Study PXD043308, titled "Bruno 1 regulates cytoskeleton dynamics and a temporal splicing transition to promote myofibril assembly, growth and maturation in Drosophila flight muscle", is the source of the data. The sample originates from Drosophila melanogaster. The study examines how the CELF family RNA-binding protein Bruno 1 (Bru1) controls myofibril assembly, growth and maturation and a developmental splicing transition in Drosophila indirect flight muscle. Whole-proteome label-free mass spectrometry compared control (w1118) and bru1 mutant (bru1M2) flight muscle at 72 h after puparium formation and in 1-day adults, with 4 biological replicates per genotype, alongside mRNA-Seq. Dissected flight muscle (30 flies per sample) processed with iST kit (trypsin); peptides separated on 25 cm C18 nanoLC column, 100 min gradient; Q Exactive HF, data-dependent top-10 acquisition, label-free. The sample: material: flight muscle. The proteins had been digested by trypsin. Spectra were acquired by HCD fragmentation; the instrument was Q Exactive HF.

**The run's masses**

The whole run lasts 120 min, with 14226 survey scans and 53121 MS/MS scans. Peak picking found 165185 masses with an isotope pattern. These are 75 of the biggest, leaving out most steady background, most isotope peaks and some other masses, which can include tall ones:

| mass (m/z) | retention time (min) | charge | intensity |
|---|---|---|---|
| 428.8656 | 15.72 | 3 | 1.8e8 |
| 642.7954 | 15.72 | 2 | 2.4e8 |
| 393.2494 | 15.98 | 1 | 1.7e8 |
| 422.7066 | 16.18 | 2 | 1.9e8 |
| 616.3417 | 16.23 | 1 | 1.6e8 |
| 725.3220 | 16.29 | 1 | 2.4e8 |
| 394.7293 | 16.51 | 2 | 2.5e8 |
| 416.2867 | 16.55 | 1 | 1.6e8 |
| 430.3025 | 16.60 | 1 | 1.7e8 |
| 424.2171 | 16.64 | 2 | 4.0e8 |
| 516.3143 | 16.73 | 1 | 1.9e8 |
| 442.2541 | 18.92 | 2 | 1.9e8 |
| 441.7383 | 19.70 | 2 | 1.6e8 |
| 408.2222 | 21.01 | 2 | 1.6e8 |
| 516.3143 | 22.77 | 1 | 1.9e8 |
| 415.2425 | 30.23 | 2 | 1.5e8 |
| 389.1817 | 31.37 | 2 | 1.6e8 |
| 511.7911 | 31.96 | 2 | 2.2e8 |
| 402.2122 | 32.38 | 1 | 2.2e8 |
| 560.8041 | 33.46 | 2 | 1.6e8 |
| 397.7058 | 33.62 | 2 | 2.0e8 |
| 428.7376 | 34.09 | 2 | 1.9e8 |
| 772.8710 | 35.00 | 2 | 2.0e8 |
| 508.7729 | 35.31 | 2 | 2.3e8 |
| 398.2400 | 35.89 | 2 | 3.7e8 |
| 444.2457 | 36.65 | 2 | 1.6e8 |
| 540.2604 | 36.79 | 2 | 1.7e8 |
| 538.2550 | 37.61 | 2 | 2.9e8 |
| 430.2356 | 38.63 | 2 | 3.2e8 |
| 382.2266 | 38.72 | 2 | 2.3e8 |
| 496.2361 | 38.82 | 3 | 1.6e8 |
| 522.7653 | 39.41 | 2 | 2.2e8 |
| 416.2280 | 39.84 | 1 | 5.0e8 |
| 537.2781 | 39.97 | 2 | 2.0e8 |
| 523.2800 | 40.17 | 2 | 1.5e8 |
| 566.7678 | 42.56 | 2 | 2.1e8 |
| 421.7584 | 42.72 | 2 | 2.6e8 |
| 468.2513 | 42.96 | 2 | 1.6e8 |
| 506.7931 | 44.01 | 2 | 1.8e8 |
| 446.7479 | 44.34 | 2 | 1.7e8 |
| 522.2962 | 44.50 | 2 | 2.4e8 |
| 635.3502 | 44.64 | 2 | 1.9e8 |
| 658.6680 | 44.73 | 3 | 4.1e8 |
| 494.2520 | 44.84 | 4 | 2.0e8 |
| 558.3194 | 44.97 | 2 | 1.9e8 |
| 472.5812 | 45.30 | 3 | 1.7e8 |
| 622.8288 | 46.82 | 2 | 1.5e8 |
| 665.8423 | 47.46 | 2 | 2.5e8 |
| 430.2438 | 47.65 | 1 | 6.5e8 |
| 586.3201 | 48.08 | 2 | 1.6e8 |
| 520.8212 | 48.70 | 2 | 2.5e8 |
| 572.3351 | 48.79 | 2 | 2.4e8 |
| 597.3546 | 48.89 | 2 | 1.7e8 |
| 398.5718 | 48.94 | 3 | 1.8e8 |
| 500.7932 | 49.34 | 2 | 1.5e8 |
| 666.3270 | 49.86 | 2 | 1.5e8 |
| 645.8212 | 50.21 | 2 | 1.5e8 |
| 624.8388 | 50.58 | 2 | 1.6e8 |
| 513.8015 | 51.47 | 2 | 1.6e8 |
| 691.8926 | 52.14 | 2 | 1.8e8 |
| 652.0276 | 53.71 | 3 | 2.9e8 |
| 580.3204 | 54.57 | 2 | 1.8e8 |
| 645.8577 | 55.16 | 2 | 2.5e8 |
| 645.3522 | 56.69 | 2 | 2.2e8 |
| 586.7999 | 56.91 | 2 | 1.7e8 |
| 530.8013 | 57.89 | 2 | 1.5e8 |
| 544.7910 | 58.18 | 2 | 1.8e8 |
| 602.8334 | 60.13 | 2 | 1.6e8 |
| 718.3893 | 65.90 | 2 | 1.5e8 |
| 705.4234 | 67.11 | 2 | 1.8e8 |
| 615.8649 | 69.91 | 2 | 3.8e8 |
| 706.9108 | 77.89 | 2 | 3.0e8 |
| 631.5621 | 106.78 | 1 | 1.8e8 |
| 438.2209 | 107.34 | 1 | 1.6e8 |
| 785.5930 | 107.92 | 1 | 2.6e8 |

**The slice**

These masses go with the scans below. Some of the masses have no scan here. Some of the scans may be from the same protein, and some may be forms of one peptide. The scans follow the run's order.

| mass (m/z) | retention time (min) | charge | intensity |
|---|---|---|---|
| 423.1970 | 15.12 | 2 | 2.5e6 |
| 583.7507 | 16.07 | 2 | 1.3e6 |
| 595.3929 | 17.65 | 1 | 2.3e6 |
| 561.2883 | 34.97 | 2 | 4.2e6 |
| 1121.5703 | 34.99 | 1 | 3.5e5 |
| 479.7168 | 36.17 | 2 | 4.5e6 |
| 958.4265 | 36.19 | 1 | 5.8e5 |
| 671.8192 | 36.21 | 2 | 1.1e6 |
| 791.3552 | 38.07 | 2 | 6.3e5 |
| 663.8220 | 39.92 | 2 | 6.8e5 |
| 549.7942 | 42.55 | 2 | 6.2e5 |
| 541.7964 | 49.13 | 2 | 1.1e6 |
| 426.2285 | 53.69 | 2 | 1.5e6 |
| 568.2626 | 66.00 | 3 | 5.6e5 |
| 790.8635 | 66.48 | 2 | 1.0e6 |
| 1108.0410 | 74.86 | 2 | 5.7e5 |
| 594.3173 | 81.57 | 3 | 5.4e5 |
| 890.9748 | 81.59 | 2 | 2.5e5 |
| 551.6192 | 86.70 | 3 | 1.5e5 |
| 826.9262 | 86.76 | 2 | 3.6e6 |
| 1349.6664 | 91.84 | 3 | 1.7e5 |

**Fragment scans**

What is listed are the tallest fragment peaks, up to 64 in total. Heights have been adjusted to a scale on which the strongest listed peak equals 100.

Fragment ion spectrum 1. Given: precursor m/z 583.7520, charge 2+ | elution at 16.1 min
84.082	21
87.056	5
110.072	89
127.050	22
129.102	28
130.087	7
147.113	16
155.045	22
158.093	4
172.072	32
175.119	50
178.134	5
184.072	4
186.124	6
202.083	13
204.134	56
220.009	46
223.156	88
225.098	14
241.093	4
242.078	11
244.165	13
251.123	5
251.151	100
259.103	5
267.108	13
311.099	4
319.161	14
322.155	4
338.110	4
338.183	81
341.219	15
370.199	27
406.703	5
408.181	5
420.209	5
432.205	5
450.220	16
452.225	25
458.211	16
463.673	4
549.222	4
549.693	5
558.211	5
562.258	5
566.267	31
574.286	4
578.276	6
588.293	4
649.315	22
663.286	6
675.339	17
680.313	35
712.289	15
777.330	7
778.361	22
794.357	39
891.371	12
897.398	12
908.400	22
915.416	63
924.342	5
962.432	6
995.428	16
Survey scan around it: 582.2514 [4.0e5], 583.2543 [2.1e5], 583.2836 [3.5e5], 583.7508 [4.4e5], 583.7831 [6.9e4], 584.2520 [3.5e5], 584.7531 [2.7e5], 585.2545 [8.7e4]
Identified fragments: 175.119: y1 +R, 338.183: y2 +Y, 452.225: y3 +N, 566.267: y4 +N, 680.313: y5 +N, 794.357: y6 +N, 908.400: y7 +N, 995.428: y8 +S, 172.072: b2 +GN, 259.103: b3 +S, 158.093: y1-NH3, 663.286: y5-NH3, 777.330: y6-NH3, 891.371: y7-NH3, 155.045: b2-NH3, 241.093: b3-H2O, 242.078: b3-NH3, 87.056: immonium N
Putative peptide: GNSNNNNNYR
Probability correct: 0.99
Source protein: Maternal protein exuperantia (exu, P28750)

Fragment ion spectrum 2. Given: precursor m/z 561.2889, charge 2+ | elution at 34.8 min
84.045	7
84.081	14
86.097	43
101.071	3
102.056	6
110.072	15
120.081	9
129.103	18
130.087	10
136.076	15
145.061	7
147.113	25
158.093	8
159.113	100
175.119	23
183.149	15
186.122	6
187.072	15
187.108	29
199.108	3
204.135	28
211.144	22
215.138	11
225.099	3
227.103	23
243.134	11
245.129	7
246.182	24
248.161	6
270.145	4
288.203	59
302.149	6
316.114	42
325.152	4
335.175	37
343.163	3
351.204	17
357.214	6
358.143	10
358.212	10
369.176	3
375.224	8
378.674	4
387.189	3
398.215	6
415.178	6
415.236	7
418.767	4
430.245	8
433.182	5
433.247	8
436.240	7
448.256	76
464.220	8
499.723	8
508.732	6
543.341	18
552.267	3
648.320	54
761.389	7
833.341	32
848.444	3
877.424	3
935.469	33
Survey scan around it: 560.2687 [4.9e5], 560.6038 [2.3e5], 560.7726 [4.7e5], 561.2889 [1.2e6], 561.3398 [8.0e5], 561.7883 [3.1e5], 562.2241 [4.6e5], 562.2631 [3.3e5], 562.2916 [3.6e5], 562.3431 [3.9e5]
Identified fragments: 147.113: y1 +K, 248.161: y2 +T, 436.240: y4 +ST, 648.320: y6 +PD, 848.444: y8 +SL, 935.469: y9 +S, 187.108: b2 +SV, 129.103: y1-H2O, 130.087: y1-NH3, 343.163: b4-H2O, 159.113: a2, 84.081: immonium K-NH3, 86.097: immonium L/I
Putative peptide: SVSSLPDSTTK
Probability correct: 0.99
Source protein: Maternal protein exuperantia (exu, P28750)

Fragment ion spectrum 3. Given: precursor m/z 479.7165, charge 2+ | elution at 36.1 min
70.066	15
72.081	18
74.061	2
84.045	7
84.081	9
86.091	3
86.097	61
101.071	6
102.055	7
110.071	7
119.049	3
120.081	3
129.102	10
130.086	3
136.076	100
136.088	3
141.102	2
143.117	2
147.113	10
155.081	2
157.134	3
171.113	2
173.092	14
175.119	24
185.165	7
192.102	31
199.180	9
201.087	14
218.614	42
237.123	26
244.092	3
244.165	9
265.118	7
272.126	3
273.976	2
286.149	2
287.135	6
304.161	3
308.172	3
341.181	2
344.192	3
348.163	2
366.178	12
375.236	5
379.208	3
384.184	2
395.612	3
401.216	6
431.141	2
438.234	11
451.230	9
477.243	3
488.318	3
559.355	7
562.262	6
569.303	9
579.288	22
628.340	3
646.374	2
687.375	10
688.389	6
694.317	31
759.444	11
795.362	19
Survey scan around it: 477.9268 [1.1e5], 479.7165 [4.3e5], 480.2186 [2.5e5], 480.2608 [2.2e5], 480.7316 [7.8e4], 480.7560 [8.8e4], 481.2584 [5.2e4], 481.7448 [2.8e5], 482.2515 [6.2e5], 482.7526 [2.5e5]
Identified fragments: 175.119: y1 +R, 304.161: y2 +E, 451.230: y3 +F, 579.288: y4 +Q, 694.317: y5 +D, 795.362: y6 +T, 265.118: b2 +YT, 286.149: y2-H2O, 287.135: y2-NH3, 562.262: y4-NH3, 237.123: a2, 74.061: immonium T, 84.045: immonium E-H2O, 101.071: immonium Q, 102.055: immonium E, 120.081: immonium F, 136.076: immonium Y
Putative peptide: YTDQFER
Probability correct: 0.99
Source protein: GEO08987p1 (Dmel\CG5323, Q7JVK8)

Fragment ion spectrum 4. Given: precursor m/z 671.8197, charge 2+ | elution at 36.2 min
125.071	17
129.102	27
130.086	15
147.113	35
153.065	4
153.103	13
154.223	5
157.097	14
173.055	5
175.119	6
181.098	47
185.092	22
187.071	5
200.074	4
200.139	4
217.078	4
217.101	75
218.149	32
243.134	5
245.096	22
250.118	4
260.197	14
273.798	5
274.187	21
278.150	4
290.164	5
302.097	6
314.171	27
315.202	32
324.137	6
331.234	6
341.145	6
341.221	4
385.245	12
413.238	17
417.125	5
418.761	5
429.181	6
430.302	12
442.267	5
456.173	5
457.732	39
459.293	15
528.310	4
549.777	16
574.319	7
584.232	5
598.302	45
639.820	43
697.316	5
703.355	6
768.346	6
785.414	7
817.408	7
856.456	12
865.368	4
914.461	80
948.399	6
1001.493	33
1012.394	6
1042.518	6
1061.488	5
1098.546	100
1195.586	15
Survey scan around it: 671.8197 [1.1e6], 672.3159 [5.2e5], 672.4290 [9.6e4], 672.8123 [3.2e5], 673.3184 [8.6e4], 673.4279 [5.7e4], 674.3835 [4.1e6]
Identified fragments: 147.113: y1 +K, 218.149: y2 +A, 331.234: y3 +I, 459.293: y4 +Q, 574.319: y5 +D, 703.355: y6 +E, 817.408: y7 +N, 914.461: y8 +P, 457.732: y8++, 1001.493: y9 +S, 1098.546: y10 +P, 549.777: y10++, 1195.586: y11 +P, 598.302: y11++, 245.096: b2 +M[Oxidation]P, 429.181: b4 +PS, 1012.394: b9, 129.102: y1-H2O, 130.086: y1-NH3, 200.139: y2-H2O, 442.267: y4-NH3, 181.098: b2-CH4SO, 278.150: b3-CH4SO, 324.137: b3-H2O, 1061.488: b10-CH4SO, 217.101: a2, 639.820: prec-CH4SO++, 157.097: internal PS-CO, 185.092: internal PS, 341.145: internal PNE, 456.173: internal PNED, 584.232: internal PNEDQ, 697.316: internal PNEDQI
Putative peptide: M[Oxidation]PPSPNEDQIAK
Probability correct: 0.99
Source protein: GEO08987p1 (Dmel\CG5323, Q7JVK8)
Looks chimeric with: DGEDAADAAAAAPAK (2+), giving 173.055: b2, 302.097: b3, 315.202: y3, 417.125: b4, 785.414: y9, 856.456: y10, 1042.518: y12

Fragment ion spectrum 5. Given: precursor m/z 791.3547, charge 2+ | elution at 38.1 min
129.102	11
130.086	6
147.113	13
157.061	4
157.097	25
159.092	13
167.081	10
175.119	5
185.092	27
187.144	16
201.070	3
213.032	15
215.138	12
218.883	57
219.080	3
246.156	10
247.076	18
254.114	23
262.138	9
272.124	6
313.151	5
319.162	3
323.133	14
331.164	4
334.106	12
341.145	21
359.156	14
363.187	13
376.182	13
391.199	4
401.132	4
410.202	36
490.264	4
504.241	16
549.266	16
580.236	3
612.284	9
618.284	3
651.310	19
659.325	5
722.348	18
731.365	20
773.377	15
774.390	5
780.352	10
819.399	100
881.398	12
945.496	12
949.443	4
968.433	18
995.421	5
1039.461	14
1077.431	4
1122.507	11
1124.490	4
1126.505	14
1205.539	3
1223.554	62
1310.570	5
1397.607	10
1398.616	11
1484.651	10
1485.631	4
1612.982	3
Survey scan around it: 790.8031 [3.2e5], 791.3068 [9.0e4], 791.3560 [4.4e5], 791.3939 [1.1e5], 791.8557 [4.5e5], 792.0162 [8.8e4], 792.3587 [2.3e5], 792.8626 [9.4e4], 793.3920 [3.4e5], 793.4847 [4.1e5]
Identified fragments: 147.113: y1 +K, 262.138: y2 +D, 319.162: y3 +G, 376.182: y4 +G, 504.241: y6 +GA, 651.310: y7 +F, 780.352: y8 +E, 881.398: y9 +T, 968.433: y10 +S, 1039.461: y11 +A, 1126.505: y12 +S, 1223.554: y13 +P, 612.284: y13++, 1310.570: y14 +S, 1397.607: y15 +S, 1484.651: y16 +S, 185.092: b2 +PS, 272.124: b3 +S, 359.156: b4 +S, 129.102: y1-H2O, 130.086: y1-NH3, 1205.539: y13-H2O, 167.081: b2-H2O, 254.114: b3-H2O, 341.145: b4-H2O, 157.097: a2, 331.164: a4, 1398.616: y15 isotope
Putative peptide: PSSSPSASTEFGAGGDK
Probability correct: 0.99
Source protein: Maternal protein exuperantia (exu, P28750)

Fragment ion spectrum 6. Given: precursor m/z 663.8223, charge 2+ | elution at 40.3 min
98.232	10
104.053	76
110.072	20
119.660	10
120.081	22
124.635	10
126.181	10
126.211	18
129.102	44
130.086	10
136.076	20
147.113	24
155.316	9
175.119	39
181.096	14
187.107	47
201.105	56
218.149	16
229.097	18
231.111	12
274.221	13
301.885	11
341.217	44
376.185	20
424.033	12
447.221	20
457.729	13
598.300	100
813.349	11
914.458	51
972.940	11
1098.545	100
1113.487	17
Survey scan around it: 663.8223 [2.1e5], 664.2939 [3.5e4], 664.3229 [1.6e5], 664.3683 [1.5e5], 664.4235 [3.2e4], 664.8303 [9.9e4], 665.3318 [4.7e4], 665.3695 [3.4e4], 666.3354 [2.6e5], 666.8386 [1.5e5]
Against scan 4, this peptide measures about 15.99 Da lighter. The peaks in common include scan 4's y1, y2, y8, y8++, y10 and y11++. Moved by the same mass: that scan's b2 to 229.097.
Identified fragments: 147.113: y1 +K, 218.149: y2 +A, 914.458: y8, 457.729: y8++, 1098.545: y10 +PS, 598.300: y11++ +P, 229.097: b2 +MP, 129.102: y1-H2O, 130.086: y1-NH3, 201.105: a2, 104.053: immonium M
Putative peptide: MPPSPNEDQIAK
Probability correct: 0.90
Source protein: GEO08987p1 (Dmel\CG5323, Q7JVK8)

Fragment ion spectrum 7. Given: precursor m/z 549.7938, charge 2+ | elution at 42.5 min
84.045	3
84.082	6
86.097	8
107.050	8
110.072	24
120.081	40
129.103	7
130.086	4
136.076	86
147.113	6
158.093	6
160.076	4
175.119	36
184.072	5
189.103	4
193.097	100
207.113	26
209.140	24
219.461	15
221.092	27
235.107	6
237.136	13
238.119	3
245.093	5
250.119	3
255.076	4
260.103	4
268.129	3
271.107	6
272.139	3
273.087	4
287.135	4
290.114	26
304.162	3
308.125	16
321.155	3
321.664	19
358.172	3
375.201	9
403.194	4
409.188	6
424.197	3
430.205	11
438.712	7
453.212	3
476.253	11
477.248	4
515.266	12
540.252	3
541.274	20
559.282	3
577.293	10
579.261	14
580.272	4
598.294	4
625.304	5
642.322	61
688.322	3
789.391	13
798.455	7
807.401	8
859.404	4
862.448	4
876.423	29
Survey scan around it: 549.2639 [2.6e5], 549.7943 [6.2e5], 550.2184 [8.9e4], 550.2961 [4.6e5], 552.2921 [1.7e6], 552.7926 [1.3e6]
Identified fragments: 147.113: y1 +K, 579.261: y5, 862.448: y8 +GLI, 237.136: b2 +HV, 129.103: y1-H2O, 130.086: y1-NH3, 515.266: y5-CH4SO, 798.455: y8-CH4SO, 209.140: a2, 541.274: prec-NH3++, 84.082: immonium K-NH3, 86.097: immonium L/I, 110.072: immonium H
Putative peptide: HVGLIPGM[Oxidation]MK
Probability correct: 0.55
Alternative assignments: HVGLIPGMM[Oxidation]K, 0.35
Source protein: GEO08987p1 (Dmel\CG5323, Q7JVK8)

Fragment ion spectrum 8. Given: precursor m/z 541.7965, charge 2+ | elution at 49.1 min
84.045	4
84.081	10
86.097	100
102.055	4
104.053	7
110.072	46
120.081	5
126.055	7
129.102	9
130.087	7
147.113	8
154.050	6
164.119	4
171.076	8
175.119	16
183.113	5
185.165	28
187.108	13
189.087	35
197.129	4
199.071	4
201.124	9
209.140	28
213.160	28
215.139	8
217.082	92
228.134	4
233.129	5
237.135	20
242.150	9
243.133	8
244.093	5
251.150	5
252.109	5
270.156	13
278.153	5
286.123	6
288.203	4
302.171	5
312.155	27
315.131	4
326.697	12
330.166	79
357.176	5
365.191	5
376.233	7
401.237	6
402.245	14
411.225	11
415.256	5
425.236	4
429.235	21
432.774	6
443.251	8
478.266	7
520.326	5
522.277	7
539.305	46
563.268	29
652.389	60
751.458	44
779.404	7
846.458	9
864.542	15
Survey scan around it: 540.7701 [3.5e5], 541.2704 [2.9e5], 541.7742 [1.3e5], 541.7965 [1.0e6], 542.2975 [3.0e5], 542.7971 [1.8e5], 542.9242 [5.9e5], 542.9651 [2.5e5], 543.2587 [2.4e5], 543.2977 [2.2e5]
Identified fragments: 147.113: y1 +K, 278.153: y2 +M, 563.268: y5 +PGM, 846.458: y8 +GLI, 237.135: b2 +HV, 520.326: b5 +GLI, 129.102: y1-H2O, 130.087: y1-NH3, 330.166: y6-NH3++, 209.140: a2, 286.123: internal PGM, 84.081: immonium K-NH3, 86.097: immonium L/I, 104.053: immonium M, 110.072: immonium H
Putative peptide: HVGLIPGMMK
Probability correct: 0.90
Source protein: GEO08987p1 (Dmel\CG5323, Q7JVK8)

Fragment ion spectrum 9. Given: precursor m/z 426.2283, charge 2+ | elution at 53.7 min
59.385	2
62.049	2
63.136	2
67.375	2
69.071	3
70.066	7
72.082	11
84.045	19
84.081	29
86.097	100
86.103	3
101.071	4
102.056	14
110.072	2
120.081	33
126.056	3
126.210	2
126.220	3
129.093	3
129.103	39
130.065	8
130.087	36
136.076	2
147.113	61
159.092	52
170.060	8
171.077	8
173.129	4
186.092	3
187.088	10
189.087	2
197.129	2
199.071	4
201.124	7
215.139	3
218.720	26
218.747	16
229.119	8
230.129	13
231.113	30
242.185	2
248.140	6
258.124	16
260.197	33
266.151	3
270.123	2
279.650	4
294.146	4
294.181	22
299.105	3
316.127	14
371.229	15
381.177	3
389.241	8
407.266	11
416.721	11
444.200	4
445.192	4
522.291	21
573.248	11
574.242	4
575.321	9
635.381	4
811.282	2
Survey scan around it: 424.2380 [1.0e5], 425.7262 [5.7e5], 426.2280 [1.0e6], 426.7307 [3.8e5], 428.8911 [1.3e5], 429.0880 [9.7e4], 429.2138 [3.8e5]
Identified fragments: 147.113: y1 +K, 294.181: y2 +F, 407.266: y3 +L, 522.291: y4 +D, 635.381: y5 +L, 445.192: b4, 129.103: y1-H2O, 130.087: y1-NH3, 199.071: b2-H2O, 102.056: a1, 189.087: a2, 84.045: immonium E-H2O, 84.081: immonium K-NH3, 86.097: immonium L/I, 120.081: immonium F
Putative peptide: ESLDLFK
Probability correct: 0.55
Alternative assignments: TLDDFLK, 0.25; VTEDFLK, 0.05

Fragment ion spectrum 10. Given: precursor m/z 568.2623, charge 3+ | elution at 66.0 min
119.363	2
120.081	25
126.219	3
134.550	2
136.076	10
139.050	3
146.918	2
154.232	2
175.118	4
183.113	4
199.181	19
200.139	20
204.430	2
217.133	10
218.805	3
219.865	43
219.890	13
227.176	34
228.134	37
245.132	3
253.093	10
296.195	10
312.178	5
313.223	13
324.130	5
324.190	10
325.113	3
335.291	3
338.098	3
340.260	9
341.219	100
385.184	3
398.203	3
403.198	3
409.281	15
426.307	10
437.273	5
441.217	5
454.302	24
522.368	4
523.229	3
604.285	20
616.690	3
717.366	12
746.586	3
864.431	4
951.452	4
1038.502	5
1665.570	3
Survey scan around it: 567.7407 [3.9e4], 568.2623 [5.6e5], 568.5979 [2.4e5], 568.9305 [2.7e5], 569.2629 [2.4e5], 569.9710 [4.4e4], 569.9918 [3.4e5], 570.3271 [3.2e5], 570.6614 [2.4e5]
Identified fragments: none
Putative peptide: unknown

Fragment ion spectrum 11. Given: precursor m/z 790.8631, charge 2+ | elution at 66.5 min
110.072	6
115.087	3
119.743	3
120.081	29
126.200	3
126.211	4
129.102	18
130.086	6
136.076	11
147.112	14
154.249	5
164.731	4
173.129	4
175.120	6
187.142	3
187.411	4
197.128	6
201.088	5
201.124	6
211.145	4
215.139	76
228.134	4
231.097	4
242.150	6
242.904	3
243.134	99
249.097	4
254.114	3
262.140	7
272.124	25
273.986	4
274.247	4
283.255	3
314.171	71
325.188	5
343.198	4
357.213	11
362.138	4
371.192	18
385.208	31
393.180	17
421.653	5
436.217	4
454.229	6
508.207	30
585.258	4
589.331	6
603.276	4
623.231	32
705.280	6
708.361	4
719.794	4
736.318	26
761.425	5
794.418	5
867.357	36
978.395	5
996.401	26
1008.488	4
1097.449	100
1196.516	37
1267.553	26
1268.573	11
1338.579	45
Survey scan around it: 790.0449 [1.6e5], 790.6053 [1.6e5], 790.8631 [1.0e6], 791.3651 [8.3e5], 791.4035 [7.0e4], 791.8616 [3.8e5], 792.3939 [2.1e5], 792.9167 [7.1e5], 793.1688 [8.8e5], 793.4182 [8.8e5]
Identified fragments: 147.112: y1 +K, 262.140: y2 +D, 393.180: y3 +M, 508.207: y4 +D, 623.231: y5 +D, 736.318: y6 +I, 867.357: y7 +M, 996.401: y8 +E, 1097.449: y9 +T, 1196.516: y10 +V, 1267.553: y11 +A, 1338.579: y12 +A, 243.134: b2 +IE, 314.171: b3 +A, 385.208: b4 +A, 129.102: y1-H2O, 130.086: y1-NH3, 978.395: y8-H2O, 215.139: a2, 357.213: a4, 173.129: internal VT-CO, 201.088: internal EA, 201.124: internal VT, 231.097: internal TE, 242.150: internal AAV, 254.114: internal EAA-H2O, 272.124: internal EAA, 343.198: internal AAVT, 362.138: internal TEM, 371.192: internal EAAV
Putative peptide: IEAAVTEMIDDMDK
Probability correct: 0.99
Source protein: GEO08987p1 (Dmel\CG5323, Q7JVK8)

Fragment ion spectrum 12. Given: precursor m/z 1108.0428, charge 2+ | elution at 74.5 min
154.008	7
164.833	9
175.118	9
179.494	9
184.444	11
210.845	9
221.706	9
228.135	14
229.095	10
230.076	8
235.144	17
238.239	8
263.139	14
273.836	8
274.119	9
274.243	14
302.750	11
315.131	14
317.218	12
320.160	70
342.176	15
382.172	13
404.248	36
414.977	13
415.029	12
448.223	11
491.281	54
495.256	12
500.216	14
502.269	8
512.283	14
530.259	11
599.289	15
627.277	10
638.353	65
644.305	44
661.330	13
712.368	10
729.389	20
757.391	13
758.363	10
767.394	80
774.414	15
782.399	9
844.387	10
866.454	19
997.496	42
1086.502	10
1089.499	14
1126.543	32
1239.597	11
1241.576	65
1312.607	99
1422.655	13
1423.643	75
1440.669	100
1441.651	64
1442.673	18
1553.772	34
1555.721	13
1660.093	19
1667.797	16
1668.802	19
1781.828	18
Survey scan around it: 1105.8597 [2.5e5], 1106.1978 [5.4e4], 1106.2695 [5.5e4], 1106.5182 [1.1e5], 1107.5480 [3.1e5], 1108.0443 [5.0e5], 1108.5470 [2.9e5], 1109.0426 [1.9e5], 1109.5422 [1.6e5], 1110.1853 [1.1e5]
Identified fragments: none
Putative peptide: no peptide assigned
Several fragments fit a peptide of similar m/z: VYGLNNIQADEMVEFSSGLK (2+), giving 263.139: b2, 317.218: y3, 320.160: b3, 404.248: y4, 491.281: y5, 638.353: y6, 661.330: b6, 767.394: y7, 774.414: b7, 997.496: y9, 1126.543: y10, 1241.576: y11, 1312.607: y12, 1440.669: y13, 1667.797: y15, 1781.828: y16

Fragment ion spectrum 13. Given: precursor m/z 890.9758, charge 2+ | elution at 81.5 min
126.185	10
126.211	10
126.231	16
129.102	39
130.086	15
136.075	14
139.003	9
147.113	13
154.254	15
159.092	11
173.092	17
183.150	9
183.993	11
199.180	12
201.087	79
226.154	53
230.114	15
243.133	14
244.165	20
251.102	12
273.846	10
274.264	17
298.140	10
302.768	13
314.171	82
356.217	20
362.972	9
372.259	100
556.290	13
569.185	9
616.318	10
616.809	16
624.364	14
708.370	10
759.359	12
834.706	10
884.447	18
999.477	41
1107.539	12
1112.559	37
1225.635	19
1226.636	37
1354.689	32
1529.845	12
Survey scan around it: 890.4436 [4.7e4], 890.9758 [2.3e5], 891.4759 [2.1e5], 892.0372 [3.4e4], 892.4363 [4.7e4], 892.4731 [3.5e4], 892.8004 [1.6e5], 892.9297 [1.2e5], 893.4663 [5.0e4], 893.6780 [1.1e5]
Identified fragments: 147.113: y1 +K, 372.259: y3 +PK, 884.447: y7, 999.477: y8 +D, 1112.559: y9 +L, 1225.635: y10 +L, 1354.689: y11 +E, 201.087: b2 +AE, 314.171: b3 +L, 556.290: b5 +LE, 129.102: y1-H2O, 130.086: y1-NH3, 173.092: a2, 226.154: internal PK, 243.133: internal EL, 251.102: internal SY, 356.217: internal ELL, 136.075: immonium Y
Putative peptide: AELLELLDSYFDPKK
Probability correct: 0.99
Source protein: Maternal protein exuperantia (exu, P28750)

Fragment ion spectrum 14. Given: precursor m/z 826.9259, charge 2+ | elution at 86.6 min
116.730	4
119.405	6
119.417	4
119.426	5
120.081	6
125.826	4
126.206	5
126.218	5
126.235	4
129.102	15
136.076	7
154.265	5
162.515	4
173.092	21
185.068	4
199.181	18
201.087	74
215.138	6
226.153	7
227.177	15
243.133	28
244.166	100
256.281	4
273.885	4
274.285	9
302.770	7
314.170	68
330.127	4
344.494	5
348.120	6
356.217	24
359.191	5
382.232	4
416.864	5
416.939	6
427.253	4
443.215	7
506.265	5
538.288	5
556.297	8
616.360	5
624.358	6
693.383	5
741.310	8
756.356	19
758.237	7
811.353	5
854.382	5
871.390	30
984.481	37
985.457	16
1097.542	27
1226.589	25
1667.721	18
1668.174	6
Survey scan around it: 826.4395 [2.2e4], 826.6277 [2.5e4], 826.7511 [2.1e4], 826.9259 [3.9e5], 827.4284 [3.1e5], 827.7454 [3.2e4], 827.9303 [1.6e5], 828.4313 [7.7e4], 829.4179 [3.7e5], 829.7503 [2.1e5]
Compared with scan 13, the neutral mass is about 128.10 Da lighter. The peaks in common include that scan's b2, b3 and b5. Shifted by that mass: that scan's y3 to 244.166 (y2 here), y7 to 756.356 (y6 here), y8 to 871.390 (y7 here), y9 to 984.481 (y8 here), y10 to 1097.542 (y9 here).
Identified fragments: 244.166: y2 +PK, 359.191: y3 +D, 506.265: y4 +F, 756.356: y6 +SY, 871.390: y7 +D, 984.481: y8 +L, 1097.542: y9 +L, 1226.589: y10 +E, 201.087: b2 +AE, 314.170: b3 +L, 427.253: b4 +L, 556.297: b5 +E, 129.102: y1-H2O, 226.153: y2-H2O, 538.288: b5-H2O, 173.092: a2, 199.181: internal LL-CO, 215.138: internal EL-CO, 227.177: internal LL, 243.133: internal EL, 356.217: internal ELL, 120.081: immonium F, 136.076: immonium Y
Putative peptide: AELLELLDSYFDPK
Probability correct: 0.99
Source protein: Maternal protein exuperantia (exu, P28750)

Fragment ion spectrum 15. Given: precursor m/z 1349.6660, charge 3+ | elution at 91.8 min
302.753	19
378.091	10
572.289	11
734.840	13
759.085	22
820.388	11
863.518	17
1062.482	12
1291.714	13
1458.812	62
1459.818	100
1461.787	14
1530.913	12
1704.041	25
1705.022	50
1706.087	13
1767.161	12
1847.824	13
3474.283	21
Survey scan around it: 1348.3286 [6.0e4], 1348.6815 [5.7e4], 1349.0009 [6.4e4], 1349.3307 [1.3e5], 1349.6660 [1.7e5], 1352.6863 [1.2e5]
Identified fragments: none
Putative peptide: no confident match

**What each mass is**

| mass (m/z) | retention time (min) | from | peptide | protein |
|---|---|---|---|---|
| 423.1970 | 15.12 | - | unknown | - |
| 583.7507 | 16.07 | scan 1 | GNSNNNNNYR | exu |
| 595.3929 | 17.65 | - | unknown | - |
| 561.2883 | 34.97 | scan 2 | SVSSLPDSTTK | exu |
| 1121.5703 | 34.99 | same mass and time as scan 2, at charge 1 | SVSSLPDSTTK | exu |
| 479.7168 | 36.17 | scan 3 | YTDQFER | GEO08987p1 (Q7JVK8) |
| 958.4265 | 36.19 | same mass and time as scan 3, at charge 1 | YTDQFER | GEO08987p1 (Q7JVK8) |
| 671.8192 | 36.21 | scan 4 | M[Oxidation]PPSPNEDQIAK | GEO08987p1 (Q7JVK8) |
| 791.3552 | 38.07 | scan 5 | PSSSPSASTEFGAGGDK | exu |
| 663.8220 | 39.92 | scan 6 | MPPSPNEDQIAK | GEO08987p1 (Q7JVK8) |
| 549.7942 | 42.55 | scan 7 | HVGLIPGM[Oxidation]MK (site uncertain) | GEO08987p1 (Q7JVK8) |
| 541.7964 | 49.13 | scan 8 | HVGLIPGMMK | GEO08987p1 (Q7JVK8) |
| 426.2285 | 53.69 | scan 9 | ESLDLFK (uncertain) | - |
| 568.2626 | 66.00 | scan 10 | unknown | - |
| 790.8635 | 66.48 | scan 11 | IEAAVTEMIDDMDK | GEO08987p1 (Q7JVK8) |
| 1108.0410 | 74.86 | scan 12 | unknown | - |
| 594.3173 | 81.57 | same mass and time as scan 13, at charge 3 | AELLELLDSYFDPKK | exu |
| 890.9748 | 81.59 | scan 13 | AELLELLDSYFDPKK | exu |
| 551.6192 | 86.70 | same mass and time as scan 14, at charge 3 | AELLELLDSYFDPK | exu |
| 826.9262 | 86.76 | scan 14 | AELLELLDSYFDPK | exu |
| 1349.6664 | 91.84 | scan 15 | unknown | - |

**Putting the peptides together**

- Scans 1, 2, 5, 13 and 14: 5 peptides of Maternal protein exuperantia (exu, P28750). These scans cover residues 387-401, 410-419, 435-451 and 454-464 of its 532 residues.
- Scans 3, 4, 6, 7, 8 and 11: 4 peptides of GEO08987p1 (Dmel\CG5323, Q7JVK8). These scans cover residues 9-22, 94-112 and 121-130 of its 146 residues.